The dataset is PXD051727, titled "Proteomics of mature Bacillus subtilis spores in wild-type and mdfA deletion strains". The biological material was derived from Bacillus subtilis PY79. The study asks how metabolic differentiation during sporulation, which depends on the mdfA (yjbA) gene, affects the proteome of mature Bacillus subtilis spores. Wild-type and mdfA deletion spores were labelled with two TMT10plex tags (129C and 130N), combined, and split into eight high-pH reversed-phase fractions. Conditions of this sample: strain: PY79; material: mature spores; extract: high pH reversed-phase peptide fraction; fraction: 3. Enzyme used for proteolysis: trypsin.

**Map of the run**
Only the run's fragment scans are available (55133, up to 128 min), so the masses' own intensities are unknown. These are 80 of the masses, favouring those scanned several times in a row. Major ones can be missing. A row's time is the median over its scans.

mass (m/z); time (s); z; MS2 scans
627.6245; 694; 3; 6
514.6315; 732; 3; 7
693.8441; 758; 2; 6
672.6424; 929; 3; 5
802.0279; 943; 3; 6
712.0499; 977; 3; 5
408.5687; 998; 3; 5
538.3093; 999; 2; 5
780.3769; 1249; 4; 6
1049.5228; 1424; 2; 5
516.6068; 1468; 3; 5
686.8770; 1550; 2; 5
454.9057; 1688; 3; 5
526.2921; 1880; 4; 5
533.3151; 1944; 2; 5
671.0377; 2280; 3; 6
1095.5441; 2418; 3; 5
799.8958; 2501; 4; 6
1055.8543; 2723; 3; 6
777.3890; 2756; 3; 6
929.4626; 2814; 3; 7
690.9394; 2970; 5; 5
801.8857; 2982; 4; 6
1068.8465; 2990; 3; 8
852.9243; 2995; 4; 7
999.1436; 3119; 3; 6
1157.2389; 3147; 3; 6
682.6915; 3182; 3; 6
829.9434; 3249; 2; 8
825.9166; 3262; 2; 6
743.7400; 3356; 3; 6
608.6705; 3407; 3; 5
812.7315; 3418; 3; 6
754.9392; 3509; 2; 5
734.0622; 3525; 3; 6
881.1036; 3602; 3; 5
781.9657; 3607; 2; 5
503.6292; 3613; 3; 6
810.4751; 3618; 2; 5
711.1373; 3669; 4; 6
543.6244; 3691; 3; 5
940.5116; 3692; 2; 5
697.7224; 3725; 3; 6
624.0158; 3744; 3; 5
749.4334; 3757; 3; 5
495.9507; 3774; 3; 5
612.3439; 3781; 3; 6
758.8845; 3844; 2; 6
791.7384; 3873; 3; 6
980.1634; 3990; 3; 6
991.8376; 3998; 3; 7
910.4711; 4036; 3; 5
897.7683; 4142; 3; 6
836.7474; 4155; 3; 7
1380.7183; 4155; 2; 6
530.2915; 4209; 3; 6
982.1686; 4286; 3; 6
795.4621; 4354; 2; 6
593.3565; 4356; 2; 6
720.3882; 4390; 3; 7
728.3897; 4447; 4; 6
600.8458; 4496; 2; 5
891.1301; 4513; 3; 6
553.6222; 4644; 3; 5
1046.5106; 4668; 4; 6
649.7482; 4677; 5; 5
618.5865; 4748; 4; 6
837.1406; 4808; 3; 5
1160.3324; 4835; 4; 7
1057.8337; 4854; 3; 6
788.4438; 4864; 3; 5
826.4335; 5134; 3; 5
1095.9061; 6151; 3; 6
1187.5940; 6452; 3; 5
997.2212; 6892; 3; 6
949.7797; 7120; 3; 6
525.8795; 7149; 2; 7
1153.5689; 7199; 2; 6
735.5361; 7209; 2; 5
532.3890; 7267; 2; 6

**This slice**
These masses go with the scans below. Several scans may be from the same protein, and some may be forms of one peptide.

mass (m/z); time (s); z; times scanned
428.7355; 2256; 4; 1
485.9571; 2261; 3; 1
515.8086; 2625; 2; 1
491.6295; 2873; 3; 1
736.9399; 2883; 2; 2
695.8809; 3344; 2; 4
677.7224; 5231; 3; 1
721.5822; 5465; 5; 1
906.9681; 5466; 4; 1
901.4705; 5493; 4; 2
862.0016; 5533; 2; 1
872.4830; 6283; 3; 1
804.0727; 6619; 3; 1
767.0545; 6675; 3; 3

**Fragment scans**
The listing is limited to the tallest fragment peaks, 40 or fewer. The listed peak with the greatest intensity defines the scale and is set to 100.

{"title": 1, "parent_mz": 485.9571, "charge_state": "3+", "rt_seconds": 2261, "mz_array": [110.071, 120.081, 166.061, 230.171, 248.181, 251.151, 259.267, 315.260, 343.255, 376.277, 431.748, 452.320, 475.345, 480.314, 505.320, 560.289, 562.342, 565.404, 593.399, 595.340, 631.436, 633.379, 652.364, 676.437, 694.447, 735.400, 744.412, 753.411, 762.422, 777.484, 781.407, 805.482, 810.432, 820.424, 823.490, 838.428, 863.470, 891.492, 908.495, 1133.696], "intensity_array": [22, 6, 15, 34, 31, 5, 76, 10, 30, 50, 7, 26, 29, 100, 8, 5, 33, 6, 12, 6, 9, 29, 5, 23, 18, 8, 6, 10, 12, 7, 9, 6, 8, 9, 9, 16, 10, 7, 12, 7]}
Explained peaks: 376.28 -> y1, 505.32 -> y2, 562.34 -> y3, 633.38 -> y4, 762.42 -> y5, 863.47 -> y6, 343.26 -> b1, 480.31 -> b2, 593.40 -> b3, 694.45 -> b4, 823.49 -> b5, 744.41 -> y5-18, 676.44 -> b4-18, 805.48 -> b5-18, 315.26 -> a1, 452.32 -> a2, 565.40 -> a3, 251.15 -> internal HI, 110.07 -> immonium H, 230.17 -> cleaved tag
Candidate sequences:
* [TMT6plex]-IHITEAGEK[TMT6plex], near certain

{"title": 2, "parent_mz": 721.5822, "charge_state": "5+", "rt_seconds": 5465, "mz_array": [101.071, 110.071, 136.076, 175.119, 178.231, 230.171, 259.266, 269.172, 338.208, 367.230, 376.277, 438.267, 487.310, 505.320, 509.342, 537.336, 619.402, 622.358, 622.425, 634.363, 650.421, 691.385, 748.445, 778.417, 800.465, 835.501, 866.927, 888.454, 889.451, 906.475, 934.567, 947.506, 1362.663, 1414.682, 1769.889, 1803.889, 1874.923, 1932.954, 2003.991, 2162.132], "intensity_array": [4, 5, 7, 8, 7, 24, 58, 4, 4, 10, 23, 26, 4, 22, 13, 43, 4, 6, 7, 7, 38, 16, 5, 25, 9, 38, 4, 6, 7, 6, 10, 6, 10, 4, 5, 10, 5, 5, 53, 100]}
Explained peaks: 376.28 -> y1, 505.32 -> y2, 634.36 -> y3, 691.39 -> y4, 778.42 -> y5, 906.48 -> y6, 367.23 -> b1, 438.27 -> b2, 537.34 -> b3, 269.17 -> b3(2+), 650.42 -> b4, 835.50 -> b6, 934.57 -> b7, 487.31 -> y2-18, 889.45 -> y6-17, 509.34 -> a3, 622.43 -> a4, 101.07 -> immonium Q, 110.07 -> immonium H, 230.17 -> cleaved tag
Candidate sequences:
* [TMT6plex]-HAVIANVTGNNQEQLEHTIVDAIQSGEEK[TMT6plex] isolated at M+1, likely
* [TMT6plex]-HAVIANVTGN[Deamidated]NQEQLEHTIVDAIQSGEEK[TMT6plex], long shot
* [TMT6plex]-HAVIANVTGNN[Deamidated]QEQLEHTIVDAIQSGEEK[TMT6plex], long shot

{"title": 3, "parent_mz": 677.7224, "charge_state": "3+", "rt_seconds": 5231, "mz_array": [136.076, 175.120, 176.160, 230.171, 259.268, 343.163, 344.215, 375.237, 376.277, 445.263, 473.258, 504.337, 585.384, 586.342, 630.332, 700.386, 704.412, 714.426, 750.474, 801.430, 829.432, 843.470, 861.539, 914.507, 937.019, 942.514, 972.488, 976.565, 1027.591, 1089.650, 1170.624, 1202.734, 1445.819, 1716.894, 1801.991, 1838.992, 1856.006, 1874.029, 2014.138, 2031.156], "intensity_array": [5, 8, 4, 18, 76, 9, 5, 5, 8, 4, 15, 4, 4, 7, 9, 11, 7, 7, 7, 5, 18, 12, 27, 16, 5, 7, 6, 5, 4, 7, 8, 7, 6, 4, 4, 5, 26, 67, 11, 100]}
Explained peaks: 175.12 -> y1, 375.24 -> y3, 861.54 -> y5, 976.57 -> y6, 1089.65 -> y7, 1202.73 -> y8, 1445.82 -> y10, 344.22 -> b1, 473.26 -> b2, 586.34 -> b3, 700.39 -> b4, 829.43 -> b5, 942.51 -> b6, 1170.62 -> b8, 445.26 -> a2, 801.43 -> a5, 2031.16 -> precursor, 230.17 -> cleaved tag
Candidate sequences:
* [TMT6plex]-NEINEILDK[TMT6plex]ELSR, near certain

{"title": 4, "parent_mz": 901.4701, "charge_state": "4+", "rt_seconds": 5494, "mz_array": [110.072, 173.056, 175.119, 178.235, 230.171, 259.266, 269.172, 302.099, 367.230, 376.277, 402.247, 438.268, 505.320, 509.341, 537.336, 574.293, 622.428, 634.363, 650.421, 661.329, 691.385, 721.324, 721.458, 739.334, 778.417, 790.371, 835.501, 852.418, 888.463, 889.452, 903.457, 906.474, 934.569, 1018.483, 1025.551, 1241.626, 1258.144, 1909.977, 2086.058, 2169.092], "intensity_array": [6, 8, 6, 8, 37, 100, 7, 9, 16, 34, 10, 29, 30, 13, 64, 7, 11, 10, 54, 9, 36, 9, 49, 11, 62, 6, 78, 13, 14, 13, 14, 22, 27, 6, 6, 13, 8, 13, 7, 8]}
Explained peaks: 376.28 -> y1, 505.32 -> y2, 634.36 -> y3, 691.39 -> y4, 778.42 -> y5, 906.47 -> y6, 367.23 -> b1, 438.27 -> b2, 537.34 -> b3, 269.17 -> b3(2+), 650.42 -> b4, 721.46 -> b5, 835.50 -> b6, 934.57 -> b7, 888.46 -> y6-18, 889.45 -> y6-17, 2169.09 -> b18-17, 509.34 -> a3, 622.43 -> a4, 110.07 -> immonium H, 230.17 -> cleaved tag
Candidate sequences:
* [TMT6plex]-HAVIANVTGNNQEQLEHTIVDAIQSGEEK[TMT6plex], very likely

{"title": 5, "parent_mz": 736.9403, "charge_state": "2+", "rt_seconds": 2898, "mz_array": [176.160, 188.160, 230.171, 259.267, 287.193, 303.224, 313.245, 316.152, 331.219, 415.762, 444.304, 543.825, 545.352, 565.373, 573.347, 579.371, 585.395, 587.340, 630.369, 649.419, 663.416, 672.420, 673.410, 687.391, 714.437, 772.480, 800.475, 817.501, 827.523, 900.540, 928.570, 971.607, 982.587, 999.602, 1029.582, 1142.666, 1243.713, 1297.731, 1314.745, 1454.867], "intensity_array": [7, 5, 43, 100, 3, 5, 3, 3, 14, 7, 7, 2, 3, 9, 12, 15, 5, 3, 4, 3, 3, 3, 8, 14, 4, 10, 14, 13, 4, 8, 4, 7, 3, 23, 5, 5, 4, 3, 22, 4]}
Explained peaks: 316.15 -> y3, 673.41 -> y4, 900.54 -> y7, 1029.58 -> y8, 1142.67 -> y9, 331.22 -> b1, 444.30 -> b2, 573.35 -> b3, 630.37 -> b4, 687.39 -> b5, 800.48 -> b6, 579.37 -> b7(2+), 663.42 -> b9(2+), 303.22 -> a1, 545.35 -> a3, 772.48 -> a6, 585.40 -> internal GGLK[TMT6plex], 230.17 -> cleaved tag
Candidate sequences:
* [TMT6plex]-TLEGGLK[TMT6plex]PAE, near certain

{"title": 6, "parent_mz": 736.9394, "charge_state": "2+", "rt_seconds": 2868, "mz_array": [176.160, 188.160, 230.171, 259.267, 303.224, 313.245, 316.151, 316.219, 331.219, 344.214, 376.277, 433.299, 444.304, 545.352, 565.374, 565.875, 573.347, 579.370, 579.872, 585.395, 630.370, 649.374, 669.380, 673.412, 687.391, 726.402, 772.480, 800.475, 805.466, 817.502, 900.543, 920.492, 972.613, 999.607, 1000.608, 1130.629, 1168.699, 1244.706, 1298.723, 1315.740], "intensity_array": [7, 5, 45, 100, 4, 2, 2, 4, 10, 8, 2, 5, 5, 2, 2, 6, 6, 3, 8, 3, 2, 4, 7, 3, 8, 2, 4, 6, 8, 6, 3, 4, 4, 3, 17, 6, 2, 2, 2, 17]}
The same precursor as scan 5. Shared peaks include scan 5's b3, b4, b5, b6, b7(2+), y3, y4 and y7.
Explained peaks: 316.15 -> y3, 673.41 -> y4, 900.54 -> y7, 331.22 -> b1, 444.30 -> b2, 573.35 -> b3, 630.37 -> b4, 687.39 -> b5, 800.48 -> b6, 579.37 -> b7(2+), 669.38 -> b5-18, 303.22 -> a1, 545.35 -> a3, 772.48 -> a6, 230.17 -> cleaved tag
Candidate sequences:
* [TMT6plex]-TLEGGLK[TMT6plex]PAE, near certain

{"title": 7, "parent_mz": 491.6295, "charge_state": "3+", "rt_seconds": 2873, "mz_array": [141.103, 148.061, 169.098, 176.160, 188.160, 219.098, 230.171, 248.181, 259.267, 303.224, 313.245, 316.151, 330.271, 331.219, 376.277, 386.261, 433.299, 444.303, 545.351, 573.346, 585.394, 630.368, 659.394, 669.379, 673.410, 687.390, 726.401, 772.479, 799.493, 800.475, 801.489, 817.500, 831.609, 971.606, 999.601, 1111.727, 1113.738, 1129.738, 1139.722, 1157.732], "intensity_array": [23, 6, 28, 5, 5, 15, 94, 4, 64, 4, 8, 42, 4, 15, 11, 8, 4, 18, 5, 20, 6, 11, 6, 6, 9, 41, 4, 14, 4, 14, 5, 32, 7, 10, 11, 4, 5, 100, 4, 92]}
The same neutral mass as scan 5, at another charge and at about the same time. Recurring here: scan 5's b1, b2, b3, b4, b5, b6, y3 and y4.
Explained peaks: 148.06 -> y1, 219.10 -> y2, 316.15 -> y3, 673.41 -> y4, 331.22 -> b1, 444.30 -> b2, 573.35 -> b3, 630.37 -> b4, 687.39 -> b5, 800.48 -> b6, 1157.73 -> b7, 669.38 -> b5-18, 1139.72 -> b7-18, 303.22 -> a1, 545.35 -> a3, 659.39 -> a5, 772.48 -> a6, 1129.74 -> a7, 585.39 -> internal GGLK[TMT6plex], 230.17 -> cleaved tag
Candidate sequences:
* [TMT6plex]-TLEGGLK[TMT6plex]PAE, near certain

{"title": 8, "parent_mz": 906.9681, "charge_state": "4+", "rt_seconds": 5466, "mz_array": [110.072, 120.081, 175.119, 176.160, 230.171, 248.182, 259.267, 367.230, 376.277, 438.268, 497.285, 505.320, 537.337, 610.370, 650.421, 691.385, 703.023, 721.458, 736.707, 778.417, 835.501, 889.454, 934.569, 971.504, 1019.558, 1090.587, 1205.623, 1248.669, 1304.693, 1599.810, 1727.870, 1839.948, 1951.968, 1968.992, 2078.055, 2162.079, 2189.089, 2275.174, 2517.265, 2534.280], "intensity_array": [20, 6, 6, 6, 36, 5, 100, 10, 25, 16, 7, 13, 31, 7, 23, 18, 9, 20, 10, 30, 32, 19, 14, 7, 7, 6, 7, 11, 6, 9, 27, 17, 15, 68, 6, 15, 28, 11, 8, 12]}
Explained peaks: none
Candidate sequences: no peptide assigned

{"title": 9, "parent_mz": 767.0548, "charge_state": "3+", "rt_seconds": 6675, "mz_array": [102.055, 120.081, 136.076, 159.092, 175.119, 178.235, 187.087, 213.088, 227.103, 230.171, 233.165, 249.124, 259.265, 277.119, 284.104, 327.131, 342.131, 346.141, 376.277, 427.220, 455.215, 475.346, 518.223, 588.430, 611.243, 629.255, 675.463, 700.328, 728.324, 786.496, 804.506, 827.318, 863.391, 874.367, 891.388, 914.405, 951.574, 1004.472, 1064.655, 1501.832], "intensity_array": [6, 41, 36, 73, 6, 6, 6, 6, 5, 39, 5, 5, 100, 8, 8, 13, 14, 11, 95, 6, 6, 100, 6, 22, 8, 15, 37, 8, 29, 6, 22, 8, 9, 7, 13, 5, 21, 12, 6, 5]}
Explained peaks: none
Candidate sequences: none found

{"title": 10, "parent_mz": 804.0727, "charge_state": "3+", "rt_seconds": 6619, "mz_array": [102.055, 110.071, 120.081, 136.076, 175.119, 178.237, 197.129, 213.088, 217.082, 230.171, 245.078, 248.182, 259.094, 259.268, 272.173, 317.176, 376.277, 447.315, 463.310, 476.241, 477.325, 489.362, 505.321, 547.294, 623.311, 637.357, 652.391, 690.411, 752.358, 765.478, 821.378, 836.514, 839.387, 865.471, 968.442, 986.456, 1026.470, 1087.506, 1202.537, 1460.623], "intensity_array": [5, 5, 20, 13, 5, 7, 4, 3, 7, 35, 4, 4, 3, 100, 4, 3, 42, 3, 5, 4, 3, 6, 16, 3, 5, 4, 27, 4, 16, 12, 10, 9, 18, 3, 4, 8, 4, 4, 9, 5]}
Explained peaks: 376.28 -> y1, 505.32 -> y2, 652.39 -> y3, 765.48 -> y4, 836.51 -> y5, 476.24 -> b2, 623.31 -> b3, 752.36 -> b4, 839.39 -> b5, 986.46 -> b6, 1087.51 -> b7, 1202.54 -> b8, 1460.62 -> b10, 821.38 -> b5-18, 968.44 -> b6-18, 217.08 -> internal ES, 245.08 -> internal DE, 259.09 -> internal EE, 102.06 -> immonium E, 120.08 -> immonium F, 230.17 -> cleaved tag
Candidate sequences:
* [TMT6plex]-DMFESFTDEEIAIFEK[TMT6plex] isolated at M+1, near certain

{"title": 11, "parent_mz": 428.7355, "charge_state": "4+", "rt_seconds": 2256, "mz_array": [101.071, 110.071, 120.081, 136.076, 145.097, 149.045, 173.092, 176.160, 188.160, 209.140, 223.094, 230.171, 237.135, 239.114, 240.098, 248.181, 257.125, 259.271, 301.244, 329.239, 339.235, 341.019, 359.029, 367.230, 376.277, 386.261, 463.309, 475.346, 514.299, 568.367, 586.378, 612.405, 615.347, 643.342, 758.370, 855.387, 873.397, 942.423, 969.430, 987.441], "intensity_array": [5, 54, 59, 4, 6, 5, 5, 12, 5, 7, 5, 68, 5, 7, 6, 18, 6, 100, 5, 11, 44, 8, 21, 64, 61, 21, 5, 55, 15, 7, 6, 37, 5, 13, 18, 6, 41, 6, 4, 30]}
Explained peaks: 376.28 -> y1, 475.35 -> y2, 612.41 -> y3, 367.23 -> b1, 514.30 -> b2, 643.34 -> b3, 758.37 -> b4, 873.40 -> b5, 987.44 -> b6, 855.39 -> b5-18, 969.43 -> b6-18, 339.24 -> a1, 615.35 -> a3, 209.14 -> internal HV-28, 237.14 -> internal HV, 110.07 -> immonium H, 120.08 -> immonium F, 230.17 -> cleaved tag
Candidate sequences:
* [TMT6plex]-HFEDDNIHVK[TMT6plex], near certain

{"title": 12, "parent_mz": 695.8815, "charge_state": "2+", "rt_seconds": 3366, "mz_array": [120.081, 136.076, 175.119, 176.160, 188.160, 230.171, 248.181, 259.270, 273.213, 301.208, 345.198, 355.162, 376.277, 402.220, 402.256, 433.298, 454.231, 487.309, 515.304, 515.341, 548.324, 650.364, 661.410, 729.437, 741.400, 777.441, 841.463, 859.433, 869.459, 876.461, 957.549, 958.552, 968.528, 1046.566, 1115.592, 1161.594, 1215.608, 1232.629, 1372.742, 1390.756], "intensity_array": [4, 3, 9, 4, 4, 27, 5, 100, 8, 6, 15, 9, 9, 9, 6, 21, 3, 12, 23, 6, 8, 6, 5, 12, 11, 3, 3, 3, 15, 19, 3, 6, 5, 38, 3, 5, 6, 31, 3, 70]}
Explained peaks: 175.12 -> y1, 650.36 -> y5, 876.46 -> y7, 1046.57 -> y9, 345.20 -> b1, 402.22 -> b2, 515.30 -> b3, 741.40 -> b5, 869.46 -> b6, 968.53 -> b7, 1115.59 -> b8, 859.43 -> y7-17, 487.31 -> a3, 841.46 -> a6, 1390.76 -> precursor, 355.16 -> internal PEQ, 454.23 -> internal PEQV, 120.08 -> immonium F, 230.17 -> cleaved tag
Candidate sequences:
* [TMT6plex]-DGLPEQVFTR, near certain

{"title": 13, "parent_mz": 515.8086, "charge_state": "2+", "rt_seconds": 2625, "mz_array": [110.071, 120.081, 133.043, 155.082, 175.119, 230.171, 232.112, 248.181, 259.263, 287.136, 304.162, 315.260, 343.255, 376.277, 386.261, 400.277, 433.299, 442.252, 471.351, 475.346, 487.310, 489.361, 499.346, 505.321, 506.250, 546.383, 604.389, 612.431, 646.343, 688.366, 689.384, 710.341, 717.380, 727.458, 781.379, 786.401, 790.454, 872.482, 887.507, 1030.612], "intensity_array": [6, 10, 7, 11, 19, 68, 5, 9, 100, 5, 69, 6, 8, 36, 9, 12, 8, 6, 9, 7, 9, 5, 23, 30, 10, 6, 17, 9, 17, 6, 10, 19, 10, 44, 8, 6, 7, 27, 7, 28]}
Explained peaks: 175.12 -> y1, 304.16 -> y2, 688.37 -> y6, 343.26 -> b1, 400.28 -> b2, 499.35 -> b3, 612.43 -> b4, 727.46 -> b5, 287.14 -> y2-17, 315.26 -> a1, 471.35 -> a3, 1030.61 -> precursor, 230.17 -> cleaved tag
Candidate sequences:
* [TMT6plex]-LGVIDER, near certain

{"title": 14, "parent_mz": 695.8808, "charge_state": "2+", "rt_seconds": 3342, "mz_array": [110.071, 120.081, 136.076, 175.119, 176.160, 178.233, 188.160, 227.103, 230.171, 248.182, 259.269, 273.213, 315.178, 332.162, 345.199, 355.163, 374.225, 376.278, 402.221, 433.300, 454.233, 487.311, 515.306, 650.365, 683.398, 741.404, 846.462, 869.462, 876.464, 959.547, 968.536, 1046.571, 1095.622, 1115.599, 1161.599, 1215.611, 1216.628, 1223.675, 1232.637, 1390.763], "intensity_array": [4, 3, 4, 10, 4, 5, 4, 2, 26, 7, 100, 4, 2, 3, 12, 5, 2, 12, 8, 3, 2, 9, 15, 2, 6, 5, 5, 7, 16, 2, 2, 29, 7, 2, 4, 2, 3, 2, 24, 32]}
The same precursor as scan 12 and at about the same time. The peaks in common include scan 12's b5, b6, b7, b8, y1, y5, y7 and y9.
Explained peaks: 175.12 -> y1, 650.37 -> y5, 876.46 -> y7, 1046.57 -> y9, 345.20 -> b1, 402.22 -> b2, 515.31 -> b3, 741.40 -> b5, 869.46 -> b6, 968.54 -> b7, 1115.60 -> b8, 374.23 -> a2, 487.31 -> a3, 1390.76 -> precursor, 355.16 -> internal PEQ, 454.23 -> internal PEQV, 120.08 -> immonium F, 230.17 -> cleaved tag
Candidate sequences:
* [TMT6plex]-DGLPEQVFTR, near certain

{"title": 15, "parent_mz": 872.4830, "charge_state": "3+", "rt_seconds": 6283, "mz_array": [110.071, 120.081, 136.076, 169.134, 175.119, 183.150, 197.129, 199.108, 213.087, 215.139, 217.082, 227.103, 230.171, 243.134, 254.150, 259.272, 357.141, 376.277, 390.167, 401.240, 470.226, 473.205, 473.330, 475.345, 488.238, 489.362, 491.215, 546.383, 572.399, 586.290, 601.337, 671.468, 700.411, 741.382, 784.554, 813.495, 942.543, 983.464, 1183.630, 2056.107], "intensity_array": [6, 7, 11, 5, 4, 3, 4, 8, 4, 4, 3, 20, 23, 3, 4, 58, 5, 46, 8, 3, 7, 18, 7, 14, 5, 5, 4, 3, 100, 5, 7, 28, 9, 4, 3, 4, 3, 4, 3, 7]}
Explained peaks: 376.28 -> y1, 475.35 -> y2, 572.40 -> y3, 671.47 -> y4, 784.55 -> y5, 217.08 -> b2, 488.24 -> b5, 470.23 -> b5-18, 169.13 -> internal VP-28, 197.13 -> internal VP, 199.11 -> internal PE-28, 215.14 -> internal TI, 227.10 -> internal PE, 243.13 -> internal LE, 390.17 -> internal PEY, 491.22 -> internal PEYT, 136.08 -> immonium Y, 230.17 -> cleaved tag
Candidate sequences:
* TDISAIGQLEEALPEYTIVPVK[TMT6plex], very likely

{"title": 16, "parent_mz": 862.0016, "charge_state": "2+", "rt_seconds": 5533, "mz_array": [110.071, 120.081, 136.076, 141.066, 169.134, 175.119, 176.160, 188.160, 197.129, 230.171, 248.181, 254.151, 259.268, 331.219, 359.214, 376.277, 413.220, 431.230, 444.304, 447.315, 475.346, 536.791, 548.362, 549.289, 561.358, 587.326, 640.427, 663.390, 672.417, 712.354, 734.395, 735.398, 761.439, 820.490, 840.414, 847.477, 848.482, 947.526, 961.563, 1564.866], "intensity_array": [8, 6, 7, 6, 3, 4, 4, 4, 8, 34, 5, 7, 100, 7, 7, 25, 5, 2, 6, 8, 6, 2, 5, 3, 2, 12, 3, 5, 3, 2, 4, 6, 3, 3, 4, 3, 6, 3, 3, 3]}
Explained peaks: none
Candidate sequences: no confident match

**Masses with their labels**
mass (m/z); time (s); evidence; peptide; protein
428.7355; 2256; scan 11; [TMT6plex]-HFEDDNIHVK[TMT6plex]; ykgA
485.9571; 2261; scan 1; [TMT6plex]-IHITEAGEK[TMT6plex]; ypoP
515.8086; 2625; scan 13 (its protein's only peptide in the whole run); [TMT6plex]-LGVIDER; tyrA (rests on one peptide)
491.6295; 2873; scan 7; [TMT6plex]-TLEGGLK[TMT6plex]PAE; sspI
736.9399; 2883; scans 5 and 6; [TMT6plex]-TLEGGLK[TMT6plex]PAE; sspI
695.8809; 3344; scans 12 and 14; [TMT6plex]-DGLPEQVFTR; ykgA
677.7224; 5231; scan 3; [TMT6plex]-NEINEILDK[TMT6plex]ELSR; ypoP
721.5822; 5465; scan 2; [TMT6plex]-HAVIANVTGNNQEQLEHTIVDAIQSGEEK[TMT6plex] isolated at M+1 (uncertain); sspI
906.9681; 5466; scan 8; unknown; -
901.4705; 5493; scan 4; [TMT6plex]-HAVIANVTGNNQEQLEHTIVDAIQSGEEK[TMT6plex]; sspI
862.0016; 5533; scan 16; unknown; -
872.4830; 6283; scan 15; TDISAIGQLEEALPEYTIVPVK[TMT6plex]; ykgA
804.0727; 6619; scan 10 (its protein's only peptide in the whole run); [TMT6plex]-DMFESFTDEEIAIFEK[TMT6plex] isolated at M+1; ysmB (rests on one peptide)
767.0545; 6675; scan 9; unknown; -

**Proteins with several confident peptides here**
- Scans 1 and 3: 2 peptides of Uncharacterized HTH-type transcriptional regulator YpoP (ypoP, P54182). These scans cover residues 24-36 and 94-102 of its 141 residues.
- Scans 2, 4, 5, 6 and 7: 2 peptides of Small, acid-soluble spore protein I (sspI, P94537). These scans cover residues 7-35 and 62-71 of its 71 residues.
- Scans 11, 12, 14 and 15: 3 peptides of Uncharacterized protein YkgA (ykgA, O34497). These scans cover residues 44-53, 80-89 and 155-176 of its 286 residues.